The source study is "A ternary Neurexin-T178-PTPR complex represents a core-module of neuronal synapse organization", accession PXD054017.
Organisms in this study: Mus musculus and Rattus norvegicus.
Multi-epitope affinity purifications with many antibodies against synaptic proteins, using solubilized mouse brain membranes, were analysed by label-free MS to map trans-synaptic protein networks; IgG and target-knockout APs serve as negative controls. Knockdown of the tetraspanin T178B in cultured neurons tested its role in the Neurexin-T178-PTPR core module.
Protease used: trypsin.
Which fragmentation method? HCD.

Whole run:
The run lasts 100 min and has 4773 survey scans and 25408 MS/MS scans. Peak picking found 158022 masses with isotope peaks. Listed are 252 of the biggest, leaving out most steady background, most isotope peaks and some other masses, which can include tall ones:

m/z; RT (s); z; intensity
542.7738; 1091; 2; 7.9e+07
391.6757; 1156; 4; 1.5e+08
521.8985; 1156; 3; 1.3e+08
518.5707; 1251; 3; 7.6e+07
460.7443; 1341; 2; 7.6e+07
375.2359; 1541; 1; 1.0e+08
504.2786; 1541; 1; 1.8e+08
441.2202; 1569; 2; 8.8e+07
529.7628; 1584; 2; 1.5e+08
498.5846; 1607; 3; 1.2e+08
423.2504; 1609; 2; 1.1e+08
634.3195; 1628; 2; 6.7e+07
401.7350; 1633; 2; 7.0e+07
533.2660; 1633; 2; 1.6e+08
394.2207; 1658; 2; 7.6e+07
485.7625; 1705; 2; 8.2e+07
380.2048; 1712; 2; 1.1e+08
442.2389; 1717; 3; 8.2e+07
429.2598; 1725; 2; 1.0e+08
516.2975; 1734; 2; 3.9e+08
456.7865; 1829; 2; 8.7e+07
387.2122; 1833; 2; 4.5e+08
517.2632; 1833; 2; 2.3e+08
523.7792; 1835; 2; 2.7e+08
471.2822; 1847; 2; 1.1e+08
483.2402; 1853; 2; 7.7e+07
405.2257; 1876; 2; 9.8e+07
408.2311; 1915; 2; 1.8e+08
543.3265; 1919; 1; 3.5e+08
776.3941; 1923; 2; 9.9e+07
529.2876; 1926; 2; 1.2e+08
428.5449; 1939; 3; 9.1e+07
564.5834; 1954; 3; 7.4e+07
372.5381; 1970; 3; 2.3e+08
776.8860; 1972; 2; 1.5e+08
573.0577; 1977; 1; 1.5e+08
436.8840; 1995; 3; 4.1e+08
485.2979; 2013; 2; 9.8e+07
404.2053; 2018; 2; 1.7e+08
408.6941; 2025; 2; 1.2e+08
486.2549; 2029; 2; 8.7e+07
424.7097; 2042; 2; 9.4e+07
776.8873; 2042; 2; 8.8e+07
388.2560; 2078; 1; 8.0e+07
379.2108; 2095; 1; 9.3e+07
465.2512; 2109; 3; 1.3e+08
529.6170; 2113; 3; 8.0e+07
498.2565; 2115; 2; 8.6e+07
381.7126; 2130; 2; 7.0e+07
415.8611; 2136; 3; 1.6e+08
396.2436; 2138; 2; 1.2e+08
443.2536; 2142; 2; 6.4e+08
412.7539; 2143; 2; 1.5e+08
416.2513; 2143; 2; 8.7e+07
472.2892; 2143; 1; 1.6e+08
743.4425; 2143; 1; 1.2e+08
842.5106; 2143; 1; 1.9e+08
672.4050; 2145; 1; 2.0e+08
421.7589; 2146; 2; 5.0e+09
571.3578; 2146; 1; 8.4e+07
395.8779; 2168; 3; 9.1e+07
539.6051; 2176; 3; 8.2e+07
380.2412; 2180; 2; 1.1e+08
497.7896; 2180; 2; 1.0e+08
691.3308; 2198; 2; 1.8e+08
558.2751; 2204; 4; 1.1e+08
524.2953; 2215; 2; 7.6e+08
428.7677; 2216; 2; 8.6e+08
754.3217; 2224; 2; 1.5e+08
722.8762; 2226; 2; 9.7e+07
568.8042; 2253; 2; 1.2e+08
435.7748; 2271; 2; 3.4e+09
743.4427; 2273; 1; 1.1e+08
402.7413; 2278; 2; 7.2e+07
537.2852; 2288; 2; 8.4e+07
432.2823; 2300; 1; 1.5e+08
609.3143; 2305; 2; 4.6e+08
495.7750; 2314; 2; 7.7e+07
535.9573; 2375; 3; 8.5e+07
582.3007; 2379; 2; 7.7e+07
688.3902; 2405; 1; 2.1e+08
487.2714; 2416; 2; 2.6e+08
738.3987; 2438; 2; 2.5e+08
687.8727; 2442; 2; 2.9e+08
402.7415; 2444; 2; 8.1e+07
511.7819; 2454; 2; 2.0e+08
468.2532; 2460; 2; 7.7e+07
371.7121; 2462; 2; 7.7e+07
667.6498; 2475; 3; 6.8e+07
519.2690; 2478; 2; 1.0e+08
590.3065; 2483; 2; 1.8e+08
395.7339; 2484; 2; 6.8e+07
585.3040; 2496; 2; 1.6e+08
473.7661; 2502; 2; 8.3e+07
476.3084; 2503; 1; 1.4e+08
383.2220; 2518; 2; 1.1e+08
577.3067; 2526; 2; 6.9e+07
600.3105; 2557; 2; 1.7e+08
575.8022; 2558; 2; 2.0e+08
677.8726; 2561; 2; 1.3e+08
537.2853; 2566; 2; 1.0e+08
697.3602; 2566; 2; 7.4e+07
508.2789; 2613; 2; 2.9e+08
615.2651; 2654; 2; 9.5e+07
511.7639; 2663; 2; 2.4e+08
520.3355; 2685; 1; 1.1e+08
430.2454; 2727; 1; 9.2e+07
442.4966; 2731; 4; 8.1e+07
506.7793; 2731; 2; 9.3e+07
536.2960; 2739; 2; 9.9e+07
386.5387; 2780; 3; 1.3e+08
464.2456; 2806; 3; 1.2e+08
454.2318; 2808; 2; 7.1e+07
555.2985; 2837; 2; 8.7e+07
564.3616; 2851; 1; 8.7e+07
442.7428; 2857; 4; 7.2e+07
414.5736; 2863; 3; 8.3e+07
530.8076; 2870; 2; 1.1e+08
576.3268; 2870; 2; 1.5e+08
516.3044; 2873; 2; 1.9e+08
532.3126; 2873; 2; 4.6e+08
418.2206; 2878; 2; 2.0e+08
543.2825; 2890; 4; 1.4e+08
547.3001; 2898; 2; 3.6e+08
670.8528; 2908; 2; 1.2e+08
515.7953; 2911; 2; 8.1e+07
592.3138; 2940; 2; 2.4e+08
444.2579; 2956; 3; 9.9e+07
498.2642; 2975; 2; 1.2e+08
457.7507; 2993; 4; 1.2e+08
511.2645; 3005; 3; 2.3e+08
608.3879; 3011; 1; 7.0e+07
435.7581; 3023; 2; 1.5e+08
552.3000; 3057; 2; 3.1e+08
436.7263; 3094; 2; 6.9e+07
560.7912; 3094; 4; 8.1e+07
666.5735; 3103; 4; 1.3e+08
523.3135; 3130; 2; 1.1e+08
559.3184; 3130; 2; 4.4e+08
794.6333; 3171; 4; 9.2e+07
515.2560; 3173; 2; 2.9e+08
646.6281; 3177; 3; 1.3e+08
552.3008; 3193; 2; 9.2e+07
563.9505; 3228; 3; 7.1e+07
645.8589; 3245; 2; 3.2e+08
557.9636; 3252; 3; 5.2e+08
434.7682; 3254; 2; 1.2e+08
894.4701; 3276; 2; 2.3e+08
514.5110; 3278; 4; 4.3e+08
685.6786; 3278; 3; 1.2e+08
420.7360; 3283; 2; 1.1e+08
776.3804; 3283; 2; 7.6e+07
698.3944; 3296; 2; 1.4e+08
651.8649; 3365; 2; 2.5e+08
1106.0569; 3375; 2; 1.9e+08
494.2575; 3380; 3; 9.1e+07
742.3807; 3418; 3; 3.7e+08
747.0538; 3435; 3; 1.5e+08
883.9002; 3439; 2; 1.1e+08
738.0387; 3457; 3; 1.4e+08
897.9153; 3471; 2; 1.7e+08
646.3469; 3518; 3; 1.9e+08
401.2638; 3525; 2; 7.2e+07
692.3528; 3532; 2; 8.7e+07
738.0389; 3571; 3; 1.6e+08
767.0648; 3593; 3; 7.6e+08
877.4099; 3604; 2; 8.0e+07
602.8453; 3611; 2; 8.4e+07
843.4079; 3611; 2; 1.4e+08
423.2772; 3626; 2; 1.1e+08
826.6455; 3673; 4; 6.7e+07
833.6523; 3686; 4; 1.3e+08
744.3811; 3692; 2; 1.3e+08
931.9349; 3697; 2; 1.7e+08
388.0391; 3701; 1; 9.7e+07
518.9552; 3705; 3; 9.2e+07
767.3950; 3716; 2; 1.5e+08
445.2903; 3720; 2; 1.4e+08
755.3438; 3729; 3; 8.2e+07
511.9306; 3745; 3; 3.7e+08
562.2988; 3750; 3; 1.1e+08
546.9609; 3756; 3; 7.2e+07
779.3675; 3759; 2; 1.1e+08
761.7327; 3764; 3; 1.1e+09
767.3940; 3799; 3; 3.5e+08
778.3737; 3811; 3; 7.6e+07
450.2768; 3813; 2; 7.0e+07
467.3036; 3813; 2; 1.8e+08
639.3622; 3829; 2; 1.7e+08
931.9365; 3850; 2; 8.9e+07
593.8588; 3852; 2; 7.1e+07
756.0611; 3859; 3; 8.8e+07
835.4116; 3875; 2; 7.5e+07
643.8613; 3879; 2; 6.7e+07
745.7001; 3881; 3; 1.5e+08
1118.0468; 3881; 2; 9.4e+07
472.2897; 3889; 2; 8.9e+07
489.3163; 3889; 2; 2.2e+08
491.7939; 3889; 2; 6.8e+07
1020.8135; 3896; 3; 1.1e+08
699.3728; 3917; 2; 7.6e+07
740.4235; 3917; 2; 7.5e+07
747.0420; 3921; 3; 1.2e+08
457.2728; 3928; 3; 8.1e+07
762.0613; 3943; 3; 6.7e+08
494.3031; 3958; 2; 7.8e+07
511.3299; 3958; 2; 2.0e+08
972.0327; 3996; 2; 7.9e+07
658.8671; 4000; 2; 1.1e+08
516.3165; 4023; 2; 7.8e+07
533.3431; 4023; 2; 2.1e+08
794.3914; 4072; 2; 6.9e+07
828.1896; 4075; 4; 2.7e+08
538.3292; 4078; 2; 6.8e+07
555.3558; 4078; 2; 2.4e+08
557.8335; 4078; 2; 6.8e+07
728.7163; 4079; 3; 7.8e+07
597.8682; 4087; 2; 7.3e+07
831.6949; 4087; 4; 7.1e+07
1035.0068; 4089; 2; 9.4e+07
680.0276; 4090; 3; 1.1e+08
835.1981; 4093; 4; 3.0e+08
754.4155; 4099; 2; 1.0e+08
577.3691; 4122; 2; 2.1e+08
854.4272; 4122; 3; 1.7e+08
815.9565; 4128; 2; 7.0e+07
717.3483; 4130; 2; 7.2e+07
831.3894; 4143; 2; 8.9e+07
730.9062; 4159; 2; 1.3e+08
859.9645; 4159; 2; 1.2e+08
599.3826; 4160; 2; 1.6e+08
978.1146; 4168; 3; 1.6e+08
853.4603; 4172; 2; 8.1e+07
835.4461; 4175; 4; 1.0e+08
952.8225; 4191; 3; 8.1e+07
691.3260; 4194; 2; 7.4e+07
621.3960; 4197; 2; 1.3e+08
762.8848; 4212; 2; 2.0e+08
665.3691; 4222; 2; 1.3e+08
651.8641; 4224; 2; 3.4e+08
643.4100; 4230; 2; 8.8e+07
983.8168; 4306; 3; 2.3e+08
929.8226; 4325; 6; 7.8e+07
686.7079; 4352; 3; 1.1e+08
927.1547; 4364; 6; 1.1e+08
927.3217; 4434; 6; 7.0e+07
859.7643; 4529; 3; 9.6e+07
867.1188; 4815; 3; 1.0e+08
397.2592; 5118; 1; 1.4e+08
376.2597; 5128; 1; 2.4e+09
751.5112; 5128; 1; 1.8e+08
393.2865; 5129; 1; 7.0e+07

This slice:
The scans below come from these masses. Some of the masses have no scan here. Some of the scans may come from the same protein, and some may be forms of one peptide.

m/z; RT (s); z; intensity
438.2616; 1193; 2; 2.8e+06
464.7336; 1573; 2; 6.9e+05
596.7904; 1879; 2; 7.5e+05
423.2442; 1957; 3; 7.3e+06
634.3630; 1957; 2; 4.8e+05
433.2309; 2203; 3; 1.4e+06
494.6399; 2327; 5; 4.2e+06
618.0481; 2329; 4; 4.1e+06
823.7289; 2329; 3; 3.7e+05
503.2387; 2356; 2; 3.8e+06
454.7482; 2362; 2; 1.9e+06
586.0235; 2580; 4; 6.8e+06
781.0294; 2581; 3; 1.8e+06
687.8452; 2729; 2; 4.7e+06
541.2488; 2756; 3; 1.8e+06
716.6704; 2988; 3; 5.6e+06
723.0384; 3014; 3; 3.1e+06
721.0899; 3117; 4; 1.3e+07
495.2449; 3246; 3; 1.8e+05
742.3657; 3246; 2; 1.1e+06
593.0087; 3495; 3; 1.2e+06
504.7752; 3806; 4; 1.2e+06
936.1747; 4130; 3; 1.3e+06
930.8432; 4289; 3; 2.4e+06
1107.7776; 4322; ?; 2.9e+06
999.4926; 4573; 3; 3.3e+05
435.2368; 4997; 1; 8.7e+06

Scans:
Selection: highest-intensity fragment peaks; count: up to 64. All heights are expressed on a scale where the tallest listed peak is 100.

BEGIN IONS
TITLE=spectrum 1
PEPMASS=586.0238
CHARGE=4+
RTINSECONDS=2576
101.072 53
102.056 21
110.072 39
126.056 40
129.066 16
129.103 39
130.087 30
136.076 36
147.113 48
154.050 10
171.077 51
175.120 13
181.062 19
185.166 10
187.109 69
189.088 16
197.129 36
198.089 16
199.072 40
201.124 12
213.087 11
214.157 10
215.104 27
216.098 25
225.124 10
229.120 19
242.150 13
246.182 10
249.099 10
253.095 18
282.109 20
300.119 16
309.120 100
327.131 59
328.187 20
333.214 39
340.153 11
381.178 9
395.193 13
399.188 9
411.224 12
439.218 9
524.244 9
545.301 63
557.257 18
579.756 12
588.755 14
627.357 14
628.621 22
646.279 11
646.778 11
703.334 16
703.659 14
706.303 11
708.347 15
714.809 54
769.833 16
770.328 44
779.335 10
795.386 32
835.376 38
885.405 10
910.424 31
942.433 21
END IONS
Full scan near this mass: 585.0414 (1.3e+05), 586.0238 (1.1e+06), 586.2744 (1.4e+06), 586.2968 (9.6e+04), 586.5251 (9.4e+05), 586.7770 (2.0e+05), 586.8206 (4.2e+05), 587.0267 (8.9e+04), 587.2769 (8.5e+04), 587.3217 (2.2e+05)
Proposed peptides:
1) ESQIDVLQHDEHDSYPDSVK - 0.99
Protein: Nectin-3 (Nectin3, A6IQW8, Rattus norvegicus)
Assigned peaks: 187.109: internal SV, 545.301: y5, 327.131: b3-H2O, 714.809: y12++, 101.072: imm(Q), 147.113: y1, 770.328: y13-NH3++, 199.072: b2-H2O, 110.072: imm(H), 129.103: y1-H2O, 333.214: y3, 835.376: y14++, 136.076: imm(Y), 795.386: y7, 910.424: y8, 130.087: y1-NH3, 215.104: internal DV, 216.098: internal SQ, 628.621: y16+++, 102.056: a1, 942.433: y16++, 328.187: internal IDV, 282.109: internal PDS-H2O, 229.120: internal ID, 253.095: internal HD, 557.257: y14+++, 300.119: internal PDS, 198.089: internal SQ-H2O, 189.088: a2, 769.833: y13-H2O++, 242.150: internal QI, 201.124: internal ID-CO, 579.756: y10-H2O++, 646.778: y11++ 13C, 213.087: internal PD, 646.279: y11++, 706.303: y12-NH3++, 246.182: y2, 214.157: internal QI-CO, 399.188: internal PDSV, 524.244: y9++

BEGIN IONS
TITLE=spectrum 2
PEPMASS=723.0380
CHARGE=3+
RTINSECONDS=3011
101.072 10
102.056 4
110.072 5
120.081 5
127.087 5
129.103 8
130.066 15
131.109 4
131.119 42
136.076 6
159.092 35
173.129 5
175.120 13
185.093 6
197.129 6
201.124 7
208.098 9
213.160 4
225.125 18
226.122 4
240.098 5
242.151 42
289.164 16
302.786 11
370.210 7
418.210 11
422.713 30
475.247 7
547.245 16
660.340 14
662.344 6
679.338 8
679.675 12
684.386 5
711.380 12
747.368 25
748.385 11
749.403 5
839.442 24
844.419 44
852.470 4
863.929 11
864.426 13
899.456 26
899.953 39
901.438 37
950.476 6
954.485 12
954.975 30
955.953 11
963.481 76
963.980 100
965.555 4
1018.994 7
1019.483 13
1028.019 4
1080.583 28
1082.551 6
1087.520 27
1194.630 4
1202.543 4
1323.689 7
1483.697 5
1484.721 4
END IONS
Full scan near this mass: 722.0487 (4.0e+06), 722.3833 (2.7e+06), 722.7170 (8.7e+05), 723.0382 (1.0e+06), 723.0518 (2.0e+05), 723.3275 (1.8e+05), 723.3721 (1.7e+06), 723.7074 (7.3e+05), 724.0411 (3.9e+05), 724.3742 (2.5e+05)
Proposed peptides:
1) LQQASRPAIDWGPSLEENR - 0.99
Protein: Sodium-dependent proline transporter (Slc6a7, P28573, Rattus norvegicus)
Assigned peaks: 963.980: y17++ 13C, 963.481: y17++, 844.419: y7, 242.151: b2, 899.953: y16++ 13C, 901.438: y8, 159.092: imm(W), 954.975: y17-NH3++, 422.713: y7++, 1080.583: b10, 1087.520: y9, 899.456: y16++, 747.368: y6, 225.125: b2-NH3, 289.164: y2, 547.245: y4, 660.340: y5, 175.120: y1, 864.426: y15++ 13C, 954.485: y17-H2O++, 863.929: y15++, 418.210: y3, 101.072: imm(Q), 1018.994: y18-NH3++, 1323.689: b12, 201.124: internal SL, 370.210: b3, 185.093: internal PS, 662.344: b12++, 684.386: b6, 173.129: internal SL-CO, 852.470: b8, 1202.543: y10, 102.056: imm(E), 965.555: b9

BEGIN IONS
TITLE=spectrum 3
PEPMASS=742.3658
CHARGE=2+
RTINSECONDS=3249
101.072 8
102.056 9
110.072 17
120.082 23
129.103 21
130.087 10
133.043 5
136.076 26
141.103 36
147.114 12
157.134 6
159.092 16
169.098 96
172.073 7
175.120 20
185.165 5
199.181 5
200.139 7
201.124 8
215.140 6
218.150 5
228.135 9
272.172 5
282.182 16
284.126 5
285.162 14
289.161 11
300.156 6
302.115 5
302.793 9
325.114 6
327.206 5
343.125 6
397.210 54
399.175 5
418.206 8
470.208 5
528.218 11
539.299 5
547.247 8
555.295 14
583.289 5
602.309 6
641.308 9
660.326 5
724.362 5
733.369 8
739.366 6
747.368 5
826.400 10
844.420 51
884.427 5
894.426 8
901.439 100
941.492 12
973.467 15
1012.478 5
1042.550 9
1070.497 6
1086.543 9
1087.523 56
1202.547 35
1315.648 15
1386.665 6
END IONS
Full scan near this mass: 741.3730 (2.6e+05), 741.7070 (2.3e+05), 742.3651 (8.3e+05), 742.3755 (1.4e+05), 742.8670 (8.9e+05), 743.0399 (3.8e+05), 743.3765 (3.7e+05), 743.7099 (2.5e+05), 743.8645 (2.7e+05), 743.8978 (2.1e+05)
Relative to scan 2, the neutral mass is about 683.38 Da lighter. Shared peaks include that scan's y2, y3, y4, y6, y7, y8, y9 and y10. Moved by the same mass: that scan's b8 to 169.098 (b2 here), b9 to 282.182 (b3 here), b10 to 397.210 (b4 here).
Proposed peptides:
1) PAIDWGPSLEENR - 0.99
Protein: Sodium-dependent proline transporter (Slc6a7, P28573, Rattus norvegicus)
Assigned peaks: 901.439: y8, 169.098: b2, 1087.523: y9, 397.210: b4, 844.420: y7, 141.103: a2, 1202.547: y10, 175.120: y1, 282.182: b3, 159.092: imm(W), 555.295: a5, 289.161: y2, 826.400: y7-H2O, 102.056: imm(E), 418.206: y3, 547.247: y4, 201.124: internal SL, 300.156: internal AID, 1070.497: y9-NH3, 1386.665: y12, 302.115: internal DW, 747.368: y6, 583.289: b5

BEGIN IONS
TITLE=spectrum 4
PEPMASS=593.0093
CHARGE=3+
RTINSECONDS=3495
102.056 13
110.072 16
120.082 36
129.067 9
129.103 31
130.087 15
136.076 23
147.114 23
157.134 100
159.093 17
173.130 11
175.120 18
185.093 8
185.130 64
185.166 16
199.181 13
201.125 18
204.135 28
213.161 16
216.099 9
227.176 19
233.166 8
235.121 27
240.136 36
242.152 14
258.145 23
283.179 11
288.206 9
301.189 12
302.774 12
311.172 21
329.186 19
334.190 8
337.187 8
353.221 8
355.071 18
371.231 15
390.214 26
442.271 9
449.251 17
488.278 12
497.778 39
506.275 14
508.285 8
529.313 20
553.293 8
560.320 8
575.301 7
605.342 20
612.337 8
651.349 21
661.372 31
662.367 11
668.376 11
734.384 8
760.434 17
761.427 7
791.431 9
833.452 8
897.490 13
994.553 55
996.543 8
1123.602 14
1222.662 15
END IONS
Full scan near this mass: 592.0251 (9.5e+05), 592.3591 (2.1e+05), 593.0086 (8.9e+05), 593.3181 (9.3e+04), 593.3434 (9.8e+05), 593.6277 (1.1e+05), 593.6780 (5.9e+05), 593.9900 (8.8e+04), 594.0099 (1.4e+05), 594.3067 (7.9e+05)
Proposed peptides:
1) LAGSIIVEPHVTAVWGK - 0.99
Protein: Nectin-3 (Nectin3, A6IQW8, Rattus norvegicus)
Assigned peaks: 157.134: a2, 185.130: b2, 994.553: y9, 497.778: y9++, 240.136: internal GSI-H2O, 129.103: y1-H2O, 661.372: y6, 204.135: y2, 235.121: internal PH, 390.214: y3, 147.114: y1, 258.145: internal GSI, 311.172: b4-H2O, 605.342: internal PHVTAV, 227.176: internal II, 329.186: b4, 201.125: internal SI, 449.251: y8++, 760.434: y7, 159.093: imm(W), 185.166: internal IV-CO, 110.072: imm(H), 213.161: internal IV, 130.087: y1-NH3, 371.231: internal GSII, 1222.662: y11, 506.275: internal PHVTA, 1123.602: y10, 242.152: b3, 199.181: internal II-CO, 102.056: imm(E), 897.490: y8, 301.189: a4, 668.376: y12++, 173.130: internal SI-CO, 216.099: internal AGS, 442.271: b5, 129.067: internal AG, 560.320: y5, 553.293: y10-H2O++, 334.190: internal PHV

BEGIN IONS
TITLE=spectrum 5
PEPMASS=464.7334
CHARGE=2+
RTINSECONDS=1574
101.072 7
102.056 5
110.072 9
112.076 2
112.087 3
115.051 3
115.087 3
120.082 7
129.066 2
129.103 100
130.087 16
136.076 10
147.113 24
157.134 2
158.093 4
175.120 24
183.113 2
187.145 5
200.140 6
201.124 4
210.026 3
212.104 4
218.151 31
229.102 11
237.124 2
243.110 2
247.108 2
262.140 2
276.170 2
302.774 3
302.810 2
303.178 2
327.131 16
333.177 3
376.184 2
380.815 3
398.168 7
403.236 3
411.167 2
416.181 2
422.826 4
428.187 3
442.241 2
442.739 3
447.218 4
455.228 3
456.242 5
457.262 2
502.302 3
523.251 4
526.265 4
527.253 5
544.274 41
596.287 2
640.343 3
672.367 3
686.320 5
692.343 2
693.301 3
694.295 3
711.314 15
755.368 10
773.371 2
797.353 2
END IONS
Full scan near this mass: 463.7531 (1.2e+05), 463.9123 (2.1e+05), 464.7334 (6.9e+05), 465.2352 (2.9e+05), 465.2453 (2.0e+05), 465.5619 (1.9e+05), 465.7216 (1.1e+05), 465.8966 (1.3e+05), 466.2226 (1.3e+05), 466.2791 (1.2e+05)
Proposed peptides:
1) C[Pyro-carbamidomethyl]IKPNDAK - 0.75
2) something unlisted - 0.25
Protein: Unconventional myosin-Ic (Myo1c, Q63355, Rattus norvegicus), if the peptide is right
Assigned peaks: 129.103: y1-H2O, 544.274: y5, 218.151: y2, 147.113: y1, 327.131: internal PND, 130.087: y1-NH3, 711.314: b6, 229.102: a2, 398.168: internal PNDA, 200.140: y2-H2O, 527.253: y5-NH3, 447.218: y4, 526.265: y5-H2O, 201.124: y2-NH3, 672.367: y6, 694.295: b6-NH3, 333.177: y3, 455.228: internal KPND, 693.301: b6-H2O, 596.287: b5

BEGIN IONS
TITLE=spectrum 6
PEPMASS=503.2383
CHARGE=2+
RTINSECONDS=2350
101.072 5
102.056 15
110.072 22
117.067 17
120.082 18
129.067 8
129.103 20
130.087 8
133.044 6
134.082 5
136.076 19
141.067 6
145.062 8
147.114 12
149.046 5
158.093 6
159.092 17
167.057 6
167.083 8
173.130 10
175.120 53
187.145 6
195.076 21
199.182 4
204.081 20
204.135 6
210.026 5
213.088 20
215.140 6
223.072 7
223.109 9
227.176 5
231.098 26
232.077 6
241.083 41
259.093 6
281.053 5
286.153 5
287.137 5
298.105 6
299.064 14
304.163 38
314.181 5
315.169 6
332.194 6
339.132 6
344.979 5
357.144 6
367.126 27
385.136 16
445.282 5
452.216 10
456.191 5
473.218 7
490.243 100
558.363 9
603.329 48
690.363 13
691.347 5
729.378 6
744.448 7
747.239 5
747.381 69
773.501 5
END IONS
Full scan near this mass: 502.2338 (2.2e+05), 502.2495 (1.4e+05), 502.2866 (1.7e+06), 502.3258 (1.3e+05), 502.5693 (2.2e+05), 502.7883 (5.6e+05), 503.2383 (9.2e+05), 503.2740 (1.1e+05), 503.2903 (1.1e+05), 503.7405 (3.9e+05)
Proposed peptides:
1) EEGSLWER - 0.99
Protein: Sodium-dependent proline transporter (Slc6a7, P28573, Rattus norvegicus)
Assigned peaks: 490.243: y3, 747.381: y6, 175.120: y1, 603.329: y4, 241.083: b2-H2O, 304.163: y2, 231.098: a2, 117.067: internal GS-CO, 159.092: imm(W), 385.136: b4-H2O, 102.056: a1, 690.363: y5, 145.062: internal GS, 473.218: y3-NH3, 259.093: b2, 298.105: b3-H2O, 158.093: y1-NH3, 286.153: y2-H2O, 287.137: y2-NH3

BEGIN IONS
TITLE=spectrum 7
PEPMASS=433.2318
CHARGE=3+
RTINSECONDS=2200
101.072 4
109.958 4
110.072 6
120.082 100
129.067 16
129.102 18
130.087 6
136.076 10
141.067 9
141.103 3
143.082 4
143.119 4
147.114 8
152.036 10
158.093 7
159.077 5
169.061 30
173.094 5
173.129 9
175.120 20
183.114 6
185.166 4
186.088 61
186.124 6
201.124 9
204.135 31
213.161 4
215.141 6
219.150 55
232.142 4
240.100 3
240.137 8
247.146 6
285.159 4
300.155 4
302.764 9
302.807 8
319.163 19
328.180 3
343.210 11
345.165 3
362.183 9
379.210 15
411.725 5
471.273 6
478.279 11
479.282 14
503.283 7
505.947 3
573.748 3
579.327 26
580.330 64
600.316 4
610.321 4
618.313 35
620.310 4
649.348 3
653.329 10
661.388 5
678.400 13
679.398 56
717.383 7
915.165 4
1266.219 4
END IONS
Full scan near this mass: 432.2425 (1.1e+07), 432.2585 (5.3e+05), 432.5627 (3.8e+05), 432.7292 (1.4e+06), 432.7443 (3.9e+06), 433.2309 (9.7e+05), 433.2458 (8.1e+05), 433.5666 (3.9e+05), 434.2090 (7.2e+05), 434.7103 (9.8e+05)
Proposed peptides: none found

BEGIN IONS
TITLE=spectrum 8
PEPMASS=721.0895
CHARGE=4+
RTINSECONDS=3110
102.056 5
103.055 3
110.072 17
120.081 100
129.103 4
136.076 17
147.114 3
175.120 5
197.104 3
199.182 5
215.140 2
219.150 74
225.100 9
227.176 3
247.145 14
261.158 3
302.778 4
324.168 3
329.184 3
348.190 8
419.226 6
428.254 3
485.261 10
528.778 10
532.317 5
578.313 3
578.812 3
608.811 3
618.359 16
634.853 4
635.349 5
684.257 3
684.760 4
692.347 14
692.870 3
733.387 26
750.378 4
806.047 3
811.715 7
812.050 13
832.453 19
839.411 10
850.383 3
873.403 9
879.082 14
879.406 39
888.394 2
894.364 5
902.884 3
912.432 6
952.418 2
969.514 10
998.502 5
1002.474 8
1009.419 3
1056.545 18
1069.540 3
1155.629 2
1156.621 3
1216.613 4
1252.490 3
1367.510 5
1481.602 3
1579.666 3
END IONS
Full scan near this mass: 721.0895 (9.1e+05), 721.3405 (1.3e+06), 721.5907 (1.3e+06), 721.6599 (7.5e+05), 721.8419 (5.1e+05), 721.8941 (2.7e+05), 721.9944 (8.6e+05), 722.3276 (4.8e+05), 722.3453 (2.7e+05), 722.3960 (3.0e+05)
Proposed peptides:
1) FVSDERYNENEDDLVSHVDGSVISR - 0.90
Protein: Nectin-3 (Nectin3, A6IQW8, Rattus norvegicus)
Assigned peaks: 120.081: imm(F), 219.150: a2, 879.406: b7-H2O, 733.387: y7, 832.453: y8, 1056.545: y10, 110.072: imm(H), 136.076: imm(Y), 618.359: y6, 247.145: b2, 812.050: y21+++ 13C, 528.778: y10++, 969.514: y9, 485.261: y9++, 225.100: internal SH, 811.715: y21+++, 175.120: y1, 102.056: imm(E), 635.349: y12++ 13C, 634.853: y12++, 578.812: y11++ 13C, 578.313: y11++, 1481.602: b12-NH3, 324.168: internal VSH, 197.104: internal SH-CO, 1155.629: y11

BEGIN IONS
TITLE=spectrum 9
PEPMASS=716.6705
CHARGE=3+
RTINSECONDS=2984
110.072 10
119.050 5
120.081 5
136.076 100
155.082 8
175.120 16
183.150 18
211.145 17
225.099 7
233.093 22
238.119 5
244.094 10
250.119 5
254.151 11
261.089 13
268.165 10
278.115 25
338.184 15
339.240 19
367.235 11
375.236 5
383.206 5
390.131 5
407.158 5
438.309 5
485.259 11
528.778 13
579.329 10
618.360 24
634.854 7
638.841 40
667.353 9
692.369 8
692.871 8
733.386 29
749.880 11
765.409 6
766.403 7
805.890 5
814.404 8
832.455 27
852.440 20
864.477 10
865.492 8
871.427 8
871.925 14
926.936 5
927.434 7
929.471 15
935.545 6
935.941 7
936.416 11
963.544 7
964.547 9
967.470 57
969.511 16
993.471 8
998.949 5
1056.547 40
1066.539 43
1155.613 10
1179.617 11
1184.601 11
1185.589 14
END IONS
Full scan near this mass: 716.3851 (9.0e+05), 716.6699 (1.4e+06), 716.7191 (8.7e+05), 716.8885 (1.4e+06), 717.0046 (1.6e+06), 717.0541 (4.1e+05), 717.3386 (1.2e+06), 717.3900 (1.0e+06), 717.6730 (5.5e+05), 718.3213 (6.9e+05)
Compared with scan 8, the neutral mass is about 733.34 Da lighter. Shared peaks include that scan's y7, y8, y9, y9++, y10, y10++, y11 and y12++.
Proposed peptides:
1) YNENEDDLVSHVDGSVISR - 0.99
Protein: Nectin-3 (Nectin3, A6IQW8, Rattus norvegicus)
Assigned peaks: 136.076: imm(Y), 1056.547: y10, 733.386: y7, 832.455: y8, 278.115: b2, 618.360: y6, 175.120: y1, 969.511: y9, 871.925: y16++ 13C, 261.089: b2-NH3, 528.778: y10++, 749.880: y14++, 485.259: y9++, 244.094: internal NE, 110.072: imm(H), 1155.613: y11, 692.871: y13++ 13C, 814.404: y15++, 871.427: y16++, 692.369: y13++, 935.941: y17++, 927.434: y17-NH3++, 634.854: y12++, 225.099: internal SH, 250.119: a2, 375.236: y3, 805.890: y15-NH3++, 390.131: b3-NH3, 407.158: b3, 926.936: y17-H2O++
Further peaks fit a co-eluting peptide: SRPPMPVVVPSAPEVQEATR [z=3] - 765.409: b7, 864.477: b8, 929.471: y8, 963.544: b9, 1184.601: y11

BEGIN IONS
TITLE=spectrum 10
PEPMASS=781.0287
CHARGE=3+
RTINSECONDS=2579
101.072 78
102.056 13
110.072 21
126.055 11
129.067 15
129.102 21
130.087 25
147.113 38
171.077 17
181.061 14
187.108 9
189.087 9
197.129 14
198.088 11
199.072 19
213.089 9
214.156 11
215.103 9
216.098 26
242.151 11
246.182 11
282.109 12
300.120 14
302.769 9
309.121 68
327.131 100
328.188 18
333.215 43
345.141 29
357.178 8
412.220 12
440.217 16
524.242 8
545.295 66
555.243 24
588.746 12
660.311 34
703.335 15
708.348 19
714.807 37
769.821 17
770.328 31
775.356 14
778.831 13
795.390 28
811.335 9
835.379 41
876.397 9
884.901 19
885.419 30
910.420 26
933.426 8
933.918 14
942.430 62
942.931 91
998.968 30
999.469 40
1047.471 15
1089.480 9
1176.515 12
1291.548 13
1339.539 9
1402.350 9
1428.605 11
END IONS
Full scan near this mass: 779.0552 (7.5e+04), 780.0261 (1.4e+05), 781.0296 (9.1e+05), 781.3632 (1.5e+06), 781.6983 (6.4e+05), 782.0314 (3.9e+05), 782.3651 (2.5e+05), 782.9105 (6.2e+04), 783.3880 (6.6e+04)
The same neutral mass as scan 1, in a different charge state and at about the same time. Recurring here: that scan's y3, y5, y7, y8, y9++, y12++, y14++ and y16++.
Proposed peptides:
1) ESQIDVLQHDEHDSYPDSVK - 0.99
Protein: Nectin-3 (Nectin3, A6IQW8, Rattus norvegicus)
Assigned peaks: 327.131: b3-H2O, 942.931: y16++ 13C, 101.072: imm(Q), 545.295: y5, 942.430: y16++, 333.215: y3, 835.379: y14++, 999.469: y17++ 13C, 147.113: y1, 714.807: y12++, 770.328: y13-NH3++, 998.968: y17++, 345.141: b3, 795.390: y7, 216.098: internal SQ, 910.420: y8, 130.087: y1-NH3, 555.243: b5-H2O, 129.102: y1-H2O, 110.072: imm(H), 199.072: b2-H2O, 328.188: internal IDV, 440.217: b4-H2O, 1047.471: y9, 933.918: y16-NH3++, 300.120: internal PDS, 775.356: p-NH3+++, 778.831: y13++, 102.056: a1, 1291.548: y11, 282.109: internal PDS-H2O, 1176.515: y10, 1428.605: y12, 198.088: internal SQ-H2O, 242.151: internal QI, 246.182: y2, 214.156: internal QI-CO, 187.108: internal SV, 215.103: internal DV, 189.087: a2, 876.397: y15-NH3++, 213.089: internal PD, 933.426: y16-H2O++, 357.178: internal QID, 524.242: y9++

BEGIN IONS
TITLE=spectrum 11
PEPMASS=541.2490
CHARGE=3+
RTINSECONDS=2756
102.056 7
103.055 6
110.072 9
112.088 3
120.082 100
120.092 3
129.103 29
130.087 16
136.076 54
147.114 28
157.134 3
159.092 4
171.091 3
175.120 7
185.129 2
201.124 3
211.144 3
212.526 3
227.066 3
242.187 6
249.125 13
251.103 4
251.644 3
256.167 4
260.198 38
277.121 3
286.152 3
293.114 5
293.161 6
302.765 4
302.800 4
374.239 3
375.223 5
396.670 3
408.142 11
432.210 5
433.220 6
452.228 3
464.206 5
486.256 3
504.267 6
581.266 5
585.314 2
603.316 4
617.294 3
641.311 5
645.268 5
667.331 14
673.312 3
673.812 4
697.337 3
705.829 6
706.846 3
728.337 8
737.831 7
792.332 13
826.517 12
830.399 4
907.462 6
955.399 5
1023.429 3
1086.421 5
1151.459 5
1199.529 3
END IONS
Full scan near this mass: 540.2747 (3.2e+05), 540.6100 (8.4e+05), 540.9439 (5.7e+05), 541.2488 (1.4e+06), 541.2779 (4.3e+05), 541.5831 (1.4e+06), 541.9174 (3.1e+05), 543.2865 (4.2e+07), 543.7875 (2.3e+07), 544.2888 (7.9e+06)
Proposed peptides:
1) FERPM[Oxidation]DYYEDLK - 0.99
Protein: Nectin-3 (Nectin3, A6IQW8, Rattus norvegicus)
Assigned peaks: 120.082: imm(F), 136.076: imm(Y), 260.198: y2, 129.103: y1-H2O, 147.114: y1, 130.087: y1-NH3, 667.331: y5, 249.125: a2, 792.332: b6, 408.142: internal YED, 728.337: b6-CH4SO, 102.056: imm(E), 737.831: y11++, 242.187: y2-H2O, 504.267: y4, 433.220: b3, 705.829: y11-CH4SO++, 375.223: y3, 641.311: y10-CH4SO++, 464.206: y7-H2O++, 293.114: internal YE, 955.399: b7, 673.812: y10++ 13C, 830.399: y6, 277.121: b2, 673.312: y10++, 286.152: internal ER, 486.256: y4-H2O, 112.088: imm(R-NH3), 396.670: b6++

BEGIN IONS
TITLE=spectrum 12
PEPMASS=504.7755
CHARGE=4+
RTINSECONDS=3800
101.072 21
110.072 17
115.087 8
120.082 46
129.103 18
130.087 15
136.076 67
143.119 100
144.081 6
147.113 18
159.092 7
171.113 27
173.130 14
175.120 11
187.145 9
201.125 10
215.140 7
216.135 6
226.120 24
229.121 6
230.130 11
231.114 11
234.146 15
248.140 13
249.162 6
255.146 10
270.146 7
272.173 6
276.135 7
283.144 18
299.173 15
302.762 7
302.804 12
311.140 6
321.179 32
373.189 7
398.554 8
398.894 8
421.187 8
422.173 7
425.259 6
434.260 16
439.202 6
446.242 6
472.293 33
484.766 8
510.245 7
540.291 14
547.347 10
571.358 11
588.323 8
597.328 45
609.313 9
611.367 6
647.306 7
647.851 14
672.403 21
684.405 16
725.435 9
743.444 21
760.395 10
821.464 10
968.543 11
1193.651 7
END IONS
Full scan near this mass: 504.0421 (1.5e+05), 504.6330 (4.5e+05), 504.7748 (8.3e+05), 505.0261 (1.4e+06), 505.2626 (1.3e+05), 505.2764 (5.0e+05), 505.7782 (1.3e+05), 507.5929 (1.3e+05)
Proposed peptides:
1) GIQFYLTPQFHHLLSSK - 0.99
Protein: Sodium-dependent proline transporter (Slc6a7, P28573, Rattus norvegicus)
Assigned peaks: 143.119: a2, 136.076: imm(Y), 120.082: imm(F), 597.328: y10++, 321.179: y3, 171.113: b2, 226.120: internal PQ, 101.072: imm(Q), 147.113: y1, 283.144: internal FY-CO, 129.103: y1-H2O, 110.072: imm(H), 684.405: y6, 434.260: y4, 299.173: b3, 234.146: y2, 130.087: y1-NH3, 540.291: y9-NH3++, 173.130: internal LS-CO, 647.851: y11++, 248.140: internal QF-CO, 968.543: y8, 821.464: y7, 547.347: y5, 760.395: internal PQFHHL, 201.125: internal LS, 609.313: b5, 187.145: internal LT-CO, 588.323: y10-H2O++, 398.554: y10+++, 484.766: y8++, 276.135: internal QF, 373.189: internal PQF, 510.245: internal PQFH, 215.140: internal LT, 1193.651: y10, 647.306: internal PQFHH, 439.202: internal QFY, 446.242: b4, 216.135: y2-H2O, 311.140: internal FY

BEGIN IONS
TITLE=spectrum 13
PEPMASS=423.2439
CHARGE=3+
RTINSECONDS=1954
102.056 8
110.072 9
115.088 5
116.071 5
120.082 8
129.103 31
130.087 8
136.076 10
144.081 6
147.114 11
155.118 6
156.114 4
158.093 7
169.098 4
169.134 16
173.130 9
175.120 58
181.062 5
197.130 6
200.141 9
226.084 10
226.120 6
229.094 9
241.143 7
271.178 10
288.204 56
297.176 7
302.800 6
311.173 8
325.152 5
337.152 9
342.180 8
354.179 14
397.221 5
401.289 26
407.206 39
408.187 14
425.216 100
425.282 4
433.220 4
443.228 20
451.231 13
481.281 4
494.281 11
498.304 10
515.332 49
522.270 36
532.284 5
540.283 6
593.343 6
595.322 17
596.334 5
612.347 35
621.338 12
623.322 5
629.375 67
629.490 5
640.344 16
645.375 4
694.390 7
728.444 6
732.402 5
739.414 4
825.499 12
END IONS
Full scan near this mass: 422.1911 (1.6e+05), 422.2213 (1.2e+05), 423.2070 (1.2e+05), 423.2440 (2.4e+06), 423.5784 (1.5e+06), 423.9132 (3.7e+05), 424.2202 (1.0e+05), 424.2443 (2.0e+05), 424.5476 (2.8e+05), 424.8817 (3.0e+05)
Proposed peptides:
1) ENKAPVNNLIR - 0.99
Protein: Nectin-3 (Nectin3, A6IQW8, Rattus norvegicus)
Assigned peaks: 425.216: b4-H2O, 629.375: y5, 175.120: y1, 288.204: y2, 515.332: y4, 522.270: b5-H2O, 612.347: y5-NH3, 401.289: y3, 443.228: b4, 169.134: internal PV-CO, 354.179: b3-H2O, 621.338: b6-H2O, 825.499: y7, 271.178: y2-NH3, 226.084: b2-H2O, 498.304: y4-NH3, 229.094: internal NN, 200.141: internal KA, 342.180: internal NNL, 102.056: a1, 311.173: b6-H2O++, 158.093: y1-NH3, 540.283: b5, 728.444: y6, 197.130: internal PV, 169.098: internal AP

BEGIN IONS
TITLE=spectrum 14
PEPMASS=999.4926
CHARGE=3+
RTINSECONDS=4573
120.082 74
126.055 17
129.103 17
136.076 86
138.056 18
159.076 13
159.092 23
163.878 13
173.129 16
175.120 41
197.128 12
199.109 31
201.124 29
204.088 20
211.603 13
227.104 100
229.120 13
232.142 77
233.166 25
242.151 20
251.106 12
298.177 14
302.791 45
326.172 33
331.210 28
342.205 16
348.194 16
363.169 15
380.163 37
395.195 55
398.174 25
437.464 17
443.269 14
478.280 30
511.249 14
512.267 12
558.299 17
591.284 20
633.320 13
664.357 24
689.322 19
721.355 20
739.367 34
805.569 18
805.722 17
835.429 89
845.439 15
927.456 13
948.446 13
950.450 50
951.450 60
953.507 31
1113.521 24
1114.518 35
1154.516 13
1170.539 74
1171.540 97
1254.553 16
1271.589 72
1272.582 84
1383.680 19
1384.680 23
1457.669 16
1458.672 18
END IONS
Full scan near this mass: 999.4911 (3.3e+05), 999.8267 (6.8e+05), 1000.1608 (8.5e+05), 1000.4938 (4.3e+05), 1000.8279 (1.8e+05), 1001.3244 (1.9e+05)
Proposed peptides:
1) YSFILDIQYAPEVSVTGYDGNWFVGR - 0.99
Protein: Nectin-3 (Nectin3, A6IQW8, Rattus norvegicus)
Assigned peaks: 227.104: internal PE, 1171.540: y10 13C, 835.429: y7, 136.076: imm(Y), 1272.582: y11 13C, 232.142: y2, 120.082: imm(F), 1170.539: y10, 1271.589: y11, 951.450: y8 13C, 950.450: y8, 175.120: y1, 380.163: b3-H2O, 739.367: b6, 326.172: internal PEV, 199.109: internal PE-CO, 478.280: y4, 201.124: internal VT, 331.210: y3, 398.174: b3, 1113.521: y9, 664.357: y5, 159.092: imm(W), 721.355: b6-H2O, 242.151: internal IQ, 1458.672: y13 13C, 1457.669: y13, 342.205: internal ILD, 173.129: internal VT-CO, 1254.553: y11-NH3, 348.194: internal SFI, 363.169: internal QYA, 511.249: b4, 159.076: internal TG, 927.456: y17++, 229.120: internal LD, 251.106: b2

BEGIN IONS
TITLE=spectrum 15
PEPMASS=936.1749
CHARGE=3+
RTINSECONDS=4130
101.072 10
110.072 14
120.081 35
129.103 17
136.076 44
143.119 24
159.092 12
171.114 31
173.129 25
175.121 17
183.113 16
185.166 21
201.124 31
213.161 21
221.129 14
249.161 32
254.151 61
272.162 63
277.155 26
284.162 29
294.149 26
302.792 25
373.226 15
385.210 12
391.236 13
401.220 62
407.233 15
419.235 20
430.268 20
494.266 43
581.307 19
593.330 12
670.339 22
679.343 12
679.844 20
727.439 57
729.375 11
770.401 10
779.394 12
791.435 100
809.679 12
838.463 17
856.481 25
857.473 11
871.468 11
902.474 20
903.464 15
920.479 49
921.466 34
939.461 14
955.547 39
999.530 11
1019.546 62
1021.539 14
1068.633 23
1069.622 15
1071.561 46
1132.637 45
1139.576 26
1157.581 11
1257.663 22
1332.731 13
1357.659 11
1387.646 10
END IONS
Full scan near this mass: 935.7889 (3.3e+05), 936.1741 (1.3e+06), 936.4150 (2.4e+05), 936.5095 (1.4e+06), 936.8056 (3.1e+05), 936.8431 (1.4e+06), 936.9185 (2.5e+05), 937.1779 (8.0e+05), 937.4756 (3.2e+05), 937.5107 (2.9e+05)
Proposed peptides:
1) AVTFPLGNAQSSTTVTVLVEPTVSLM[Oxidation]K - 0.99
Protein: Nectin-3 (Nectin3, A6IQW8, Rattus norvegicus)
Assigned peaks: 791.435: y7, 272.162: b3, 1019.546: y9, 401.220: b4-H2O, 254.151: b3-H2O, 727.439: y7-CH4SO, 920.479: y8, 1132.637: y10, 494.266: y4, 955.547: y9-CH4SO, 120.081: imm(F), 201.124: internal VT, 171.114: b2, 294.149: y2, 173.129: internal VT-CO, 856.481: y8-CH4SO, 143.119: a2, 1068.633: y10-CH4SO, 185.166: internal VL-CO, 213.161: internal VL, 430.268: y4-CH4SO, 419.235: b4, 902.474: y8-H2O, 581.307: internal PLGNAQ, 129.103: y1-H2O, 183.113: internal VT-H2O, 407.233: y3, 391.236: a4, 385.210: internal PTVS, 593.330: y5, 999.530: b10, 871.468: b9, 101.072: imm(Q)

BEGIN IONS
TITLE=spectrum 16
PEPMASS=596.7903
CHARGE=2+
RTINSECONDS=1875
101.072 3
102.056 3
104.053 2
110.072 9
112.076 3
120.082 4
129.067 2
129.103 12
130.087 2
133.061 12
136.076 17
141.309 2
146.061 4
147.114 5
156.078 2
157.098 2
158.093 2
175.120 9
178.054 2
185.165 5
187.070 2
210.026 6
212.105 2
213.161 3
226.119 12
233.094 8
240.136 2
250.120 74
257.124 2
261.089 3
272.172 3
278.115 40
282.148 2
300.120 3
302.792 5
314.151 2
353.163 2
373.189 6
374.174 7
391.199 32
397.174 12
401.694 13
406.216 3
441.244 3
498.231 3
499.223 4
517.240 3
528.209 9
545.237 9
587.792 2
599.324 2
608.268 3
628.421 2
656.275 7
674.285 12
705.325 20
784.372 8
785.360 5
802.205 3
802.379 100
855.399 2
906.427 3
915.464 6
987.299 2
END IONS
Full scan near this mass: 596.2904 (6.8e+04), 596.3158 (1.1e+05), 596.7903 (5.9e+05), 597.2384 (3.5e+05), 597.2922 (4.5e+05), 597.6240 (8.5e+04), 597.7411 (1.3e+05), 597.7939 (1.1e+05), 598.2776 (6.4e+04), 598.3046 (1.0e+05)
Proposed peptides:
1) NYIPPSDMQK - 0.99
Protein: Nectin-3 (Nectin3, A6IQW8, Rattus norvegicus)
Assigned peaks: 802.379: y7, 250.120: a2, 278.115: b2, 391.199: b3, 705.325: y6, 136.076: imm(Y), 401.694: y7++, 397.174: internal PPSD, 129.103: y1-H2O, 784.372: y7-H2O, 374.174: b3-NH3, 656.275: internal PPSDMQ, 915.464: y8, 373.189: b3-H2O, 785.360: y7-NH3, 147.114: y1, 608.268: y5, 101.072: imm(Q), 406.216: y3, 300.120: internal PSD, 261.089: b2-NH3, 282.148: internal PPS, 130.087: y1-NH3, 353.163: y6++, 104.053: imm(M)

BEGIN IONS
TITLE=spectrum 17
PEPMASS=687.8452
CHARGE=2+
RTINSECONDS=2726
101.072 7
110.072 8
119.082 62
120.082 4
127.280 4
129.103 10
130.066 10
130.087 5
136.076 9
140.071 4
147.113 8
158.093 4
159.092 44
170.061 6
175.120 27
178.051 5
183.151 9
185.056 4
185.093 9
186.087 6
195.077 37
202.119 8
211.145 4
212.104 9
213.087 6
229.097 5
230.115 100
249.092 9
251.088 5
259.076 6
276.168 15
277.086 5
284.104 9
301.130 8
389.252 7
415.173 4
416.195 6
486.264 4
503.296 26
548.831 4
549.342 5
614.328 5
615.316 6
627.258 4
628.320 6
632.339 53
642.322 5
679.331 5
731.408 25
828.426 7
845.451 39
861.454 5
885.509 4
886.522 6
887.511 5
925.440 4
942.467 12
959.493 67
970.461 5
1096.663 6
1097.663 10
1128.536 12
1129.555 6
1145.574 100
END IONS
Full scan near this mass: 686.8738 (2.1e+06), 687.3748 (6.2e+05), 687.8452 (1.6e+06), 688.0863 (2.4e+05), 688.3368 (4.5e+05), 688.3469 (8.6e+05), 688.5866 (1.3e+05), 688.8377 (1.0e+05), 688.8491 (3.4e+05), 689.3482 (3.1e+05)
Proposed peptides:
1) TQWNNVENLTR - 0.99
Protein: Nectin-3 (Nectin3, A6IQW8, Rattus norvegicus)
Assigned peaks: 1145.574: y9, 230.115: b2, 959.493: y8, 632.339: y5, 159.092: imm(W), 845.451: y7, 175.120: y1, 503.296: y4, 731.408: y6, 276.168: y2, 942.467: y8-NH3, 212.104: b2-H2O, 202.119: a2, 301.130: internal WN, 389.252: y3, 828.426: y7-NH3, 101.072: imm(Q), 213.087: b2-NH3, 615.316: y5-NH3, 628.320: y10-H2O++, 416.195: b3, 614.328: y5-H2O, 679.331: p-NH3++, 415.173: internal WNN, 627.258: b5-NH3, 158.093: y1-NH3

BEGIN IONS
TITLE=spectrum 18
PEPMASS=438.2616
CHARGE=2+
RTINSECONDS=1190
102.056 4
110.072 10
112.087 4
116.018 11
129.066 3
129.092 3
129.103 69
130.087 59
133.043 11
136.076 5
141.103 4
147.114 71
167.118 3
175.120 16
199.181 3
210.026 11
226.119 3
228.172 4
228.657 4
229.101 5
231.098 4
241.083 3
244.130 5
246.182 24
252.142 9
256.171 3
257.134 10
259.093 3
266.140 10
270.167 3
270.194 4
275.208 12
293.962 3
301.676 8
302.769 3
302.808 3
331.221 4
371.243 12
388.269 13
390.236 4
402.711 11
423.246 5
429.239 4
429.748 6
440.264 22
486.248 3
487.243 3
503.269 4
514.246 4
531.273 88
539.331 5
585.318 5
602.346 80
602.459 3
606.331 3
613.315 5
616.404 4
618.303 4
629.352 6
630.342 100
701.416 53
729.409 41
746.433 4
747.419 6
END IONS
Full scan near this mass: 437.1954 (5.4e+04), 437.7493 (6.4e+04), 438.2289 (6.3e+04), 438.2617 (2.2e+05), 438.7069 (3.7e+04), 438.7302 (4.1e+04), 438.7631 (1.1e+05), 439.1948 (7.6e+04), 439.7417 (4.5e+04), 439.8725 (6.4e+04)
Proposed peptides:
1) RITC[Carbamidomethyl]VVK - 0.99
Protein: Nectin-3 (Nectin3, A6IQW8, Rattus norvegicus)
Assigned peaks: 630.342: b5, 531.273: b4, 602.346: a5, 147.114: y1, 129.103: y1-H2O, 130.087: y1-NH3, 701.416: a6, 729.409: b6, 246.182: y2, 371.243: b3, 133.043: imm(C(cam)), 257.134: b4-H2O++, 266.140: b4++, 429.748: p-NH3++, 613.315: b5-NH3, 228.172: y2-H2O, 270.194: b2, 514.246: b4-NH3, 112.087: imm(R-NH3), 606.331: y5

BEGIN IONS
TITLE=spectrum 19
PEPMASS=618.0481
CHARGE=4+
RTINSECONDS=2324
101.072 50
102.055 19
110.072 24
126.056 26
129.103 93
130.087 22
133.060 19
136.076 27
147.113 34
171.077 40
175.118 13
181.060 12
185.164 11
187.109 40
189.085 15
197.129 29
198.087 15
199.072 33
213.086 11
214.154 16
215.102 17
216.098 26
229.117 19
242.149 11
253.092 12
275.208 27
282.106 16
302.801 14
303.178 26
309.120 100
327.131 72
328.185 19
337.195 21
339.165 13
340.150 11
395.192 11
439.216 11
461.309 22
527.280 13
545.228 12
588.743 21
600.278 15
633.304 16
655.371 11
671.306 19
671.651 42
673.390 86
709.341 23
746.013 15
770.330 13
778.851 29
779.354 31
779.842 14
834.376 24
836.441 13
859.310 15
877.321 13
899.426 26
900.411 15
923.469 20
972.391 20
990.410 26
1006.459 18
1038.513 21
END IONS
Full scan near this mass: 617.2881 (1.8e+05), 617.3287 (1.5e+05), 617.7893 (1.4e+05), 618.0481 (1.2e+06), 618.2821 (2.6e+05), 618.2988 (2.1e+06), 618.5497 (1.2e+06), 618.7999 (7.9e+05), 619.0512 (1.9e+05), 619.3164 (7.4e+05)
Against scan 1, this peptide measures about 128.10 Da heavier. Shared peaks include that scan's y1. Moved by the same mass, divided by the ion's charge: scan 1's y3 to 461.309 (y4 here), y5 to 673.390 (y6 here), y7 to 923.469 (y8 here), y8 to 1038.513 (y9 here), y12++ to 778.851 (y13++ here).
Proposed peptides:
1) ESQIDVLQHDEHDSYPDSVKK - 0.99
Protein: Nectin-3 (Nectin3, A6IQW8, Rattus norvegicus)
Assigned peaks: 129.103: y1-H2O, 673.390: y6, 327.131: b3-H2O, 101.072: imm(Q), 147.113: y1, 199.072: b2-H2O, 779.354: y13++ 13C, 778.851: y13++, 136.076: imm(Y), 275.208: y2, 899.426: y15++, 110.072: imm(H), 834.376: y14-NH3++, 130.087: y1-NH3, 461.309: y4, 1038.513: y9, 337.195: y6++, 923.469: y8, 671.306: y17+++, 328.185: internal IDV, 102.055: a1, 1006.459: y17++, 189.085: a2, 836.441: y7, 527.280: internal PDSVK, 770.330: y13-NH3++, 655.371: y6-H2O

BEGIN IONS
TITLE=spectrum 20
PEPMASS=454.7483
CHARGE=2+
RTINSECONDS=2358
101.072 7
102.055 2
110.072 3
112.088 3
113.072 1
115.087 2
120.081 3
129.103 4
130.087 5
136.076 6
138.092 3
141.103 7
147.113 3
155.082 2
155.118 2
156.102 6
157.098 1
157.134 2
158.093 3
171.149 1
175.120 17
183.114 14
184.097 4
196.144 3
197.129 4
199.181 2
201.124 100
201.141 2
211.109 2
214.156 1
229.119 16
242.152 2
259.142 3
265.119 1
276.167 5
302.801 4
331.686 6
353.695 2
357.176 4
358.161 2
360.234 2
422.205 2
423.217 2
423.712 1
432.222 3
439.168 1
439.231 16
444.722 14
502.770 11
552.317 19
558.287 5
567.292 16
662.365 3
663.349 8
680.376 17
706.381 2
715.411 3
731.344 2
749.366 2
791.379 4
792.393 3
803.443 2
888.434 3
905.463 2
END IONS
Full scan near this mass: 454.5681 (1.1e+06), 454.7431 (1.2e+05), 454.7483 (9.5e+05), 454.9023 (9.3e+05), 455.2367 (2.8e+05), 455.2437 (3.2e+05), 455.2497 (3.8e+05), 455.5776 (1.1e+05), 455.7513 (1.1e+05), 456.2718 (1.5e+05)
Proposed peptides:
1) DLQIYTR - 0.99
Protein: Unconventional myosin-Ic (Myo1c, Q63355, Rattus norvegicus)
Assigned peaks: 201.124: a2, 552.317: y4, 175.120: y1, 680.376: y5, 439.231: y3, 229.119: b2, 663.349: y5-NH3, 101.072: imm(Q), 331.686: y5-H2O++, 136.076: imm(Y), 276.167: y2, 357.176: b3, 158.093: y1-NH3, 112.088: imm(R-NH3), 662.365: y5-H2O, 259.142: y2-NH3, 211.109: b2-H2O, 422.205: y3-NH3, 242.152: internal LQ, 265.119: internal YT, 214.156: internal LQ-CO

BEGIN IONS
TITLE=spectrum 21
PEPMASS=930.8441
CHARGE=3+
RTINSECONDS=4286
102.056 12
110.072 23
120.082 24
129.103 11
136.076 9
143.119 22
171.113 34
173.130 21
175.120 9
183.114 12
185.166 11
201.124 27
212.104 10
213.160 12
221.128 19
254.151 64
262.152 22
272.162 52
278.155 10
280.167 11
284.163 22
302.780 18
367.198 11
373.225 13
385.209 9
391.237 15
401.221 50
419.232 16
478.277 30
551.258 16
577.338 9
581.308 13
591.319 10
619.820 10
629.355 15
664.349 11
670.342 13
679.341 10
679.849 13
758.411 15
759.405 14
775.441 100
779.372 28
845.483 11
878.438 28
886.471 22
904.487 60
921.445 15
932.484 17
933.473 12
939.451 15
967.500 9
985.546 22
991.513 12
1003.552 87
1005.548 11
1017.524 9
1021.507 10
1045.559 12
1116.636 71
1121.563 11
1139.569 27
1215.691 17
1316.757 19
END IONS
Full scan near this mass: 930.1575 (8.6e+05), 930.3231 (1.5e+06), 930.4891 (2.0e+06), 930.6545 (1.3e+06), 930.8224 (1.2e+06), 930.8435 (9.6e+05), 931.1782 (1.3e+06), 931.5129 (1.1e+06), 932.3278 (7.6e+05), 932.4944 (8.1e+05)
Compared with scan 15, the neutral mass is about 15.99 Da lighter. The peaks in common include that scan's b2, b3 and b4. Moved by the same mass: that scan's y2 to 278.155, y3 to 391.237, y4 to 478.277, y5 to 577.338, y7 to 775.441.
Proposed peptides:
1) AVTFPLGNAQSSTTVTVLVEPTVSLMK - 0.99
Protein: Nectin-3 (Nectin3, A6IQW8, Rattus norvegicus)
Assigned peaks: 775.441: y7, 1003.552: y9, 1116.636: y10, 254.151: b3-H2O, 904.487: y8, 272.162: b3, 401.221: b4-H2O, 171.113: b2, 478.277: y4, 201.124: internal VT, 120.082: imm(F), 985.546: y9-H2O, 143.119: a2, 886.471: y8-H2O, 173.130: internal VT-CO, 1316.757: y12, 1215.691: y11, 419.232: b4, 391.237: y3, 758.411: y7-NH3, 373.225: y3-H2O, 581.308: internal PLGNAQ, 213.160: internal VL, 183.114: internal VT-H2O, 102.056: imm(E), 185.166: internal VL-CO, 280.167: y5-H2O++, 129.103: y1-H2O, 278.155: y2, 577.338: y5, 385.209: internal PTVS

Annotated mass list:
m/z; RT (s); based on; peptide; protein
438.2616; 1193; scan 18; RITC[Carbamidomethyl]VVK; Nectin3
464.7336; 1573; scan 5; C[Pyro-carbamidomethyl]IKPNDAK (uncertain); Myo1c, if the peptide is right
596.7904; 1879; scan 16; NYIPPSDMQK; Nectin3
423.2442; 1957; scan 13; ENKAPVNNLIR; Nectin3
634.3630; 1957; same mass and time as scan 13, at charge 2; ENKAPVNNLIR; Nectin3
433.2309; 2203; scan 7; unknown; -
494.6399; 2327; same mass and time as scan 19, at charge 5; ESQIDVLQHDEHDSYPDSVKK; Nectin3
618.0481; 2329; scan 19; ESQIDVLQHDEHDSYPDSVKK; Nectin3
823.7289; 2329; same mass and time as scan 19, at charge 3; ESQIDVLQHDEHDSYPDSVKK; Nectin3
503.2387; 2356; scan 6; EEGSLWER; Slc6a7
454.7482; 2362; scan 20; DLQIYTR; Myo1c
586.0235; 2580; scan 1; ESQIDVLQHDEHDSYPDSVK; Nectin3
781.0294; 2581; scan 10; ESQIDVLQHDEHDSYPDSVK; Nectin3
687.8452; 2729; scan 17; TQWNNVENLTR; Nectin3
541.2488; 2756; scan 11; FERPM[Oxidation]DYYEDLK; Nectin3
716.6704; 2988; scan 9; YNENEDDLVSHVDGSVISR; Nectin3
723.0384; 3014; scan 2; LQQASRPAIDWGPSLEENR; Slc6a7
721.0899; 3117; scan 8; FVSDERYNENEDDLVSHVDGSVISR; Nectin3
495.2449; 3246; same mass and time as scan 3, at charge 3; PAIDWGPSLEENR; Slc6a7
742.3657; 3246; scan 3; PAIDWGPSLEENR; Slc6a7
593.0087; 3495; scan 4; LAGSIIVEPHVTAVWGK; Nectin3
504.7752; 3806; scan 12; GIQFYLTPQFHHLLSSK; Slc6a7
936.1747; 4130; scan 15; AVTFPLGNAQSSTTVTVLVEPTVSLM[Oxidation]K; Nectin3
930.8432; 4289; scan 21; AVTFPLGNAQSSTTVTVLVEPTVSLMK; Nectin3
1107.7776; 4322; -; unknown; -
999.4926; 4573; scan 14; YSFILDIQYAPEVSVTGYDGNWFVGR; Nectin3
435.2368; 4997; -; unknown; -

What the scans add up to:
- Scans 1, 4, 8, 9, 10, 11, 13, 14, 15, 16, 17, 18, 19 and 21: 12 peptides of Nectin-3 (Nectin3, A6IQW8, Rattus norvegicus). These scans cover residues 56-72, 150-176, 243-249, 259-284, 442-483, 493-515 and 520-544 of its 549 residues.
- Scans 2, 3, 6 and 12: 4 peptides of Sodium-dependent proline transporter (Slc6a7, P28573, Rattus norvegicus). These scans cover residues 270-286 and 561-587 of its 637 residues.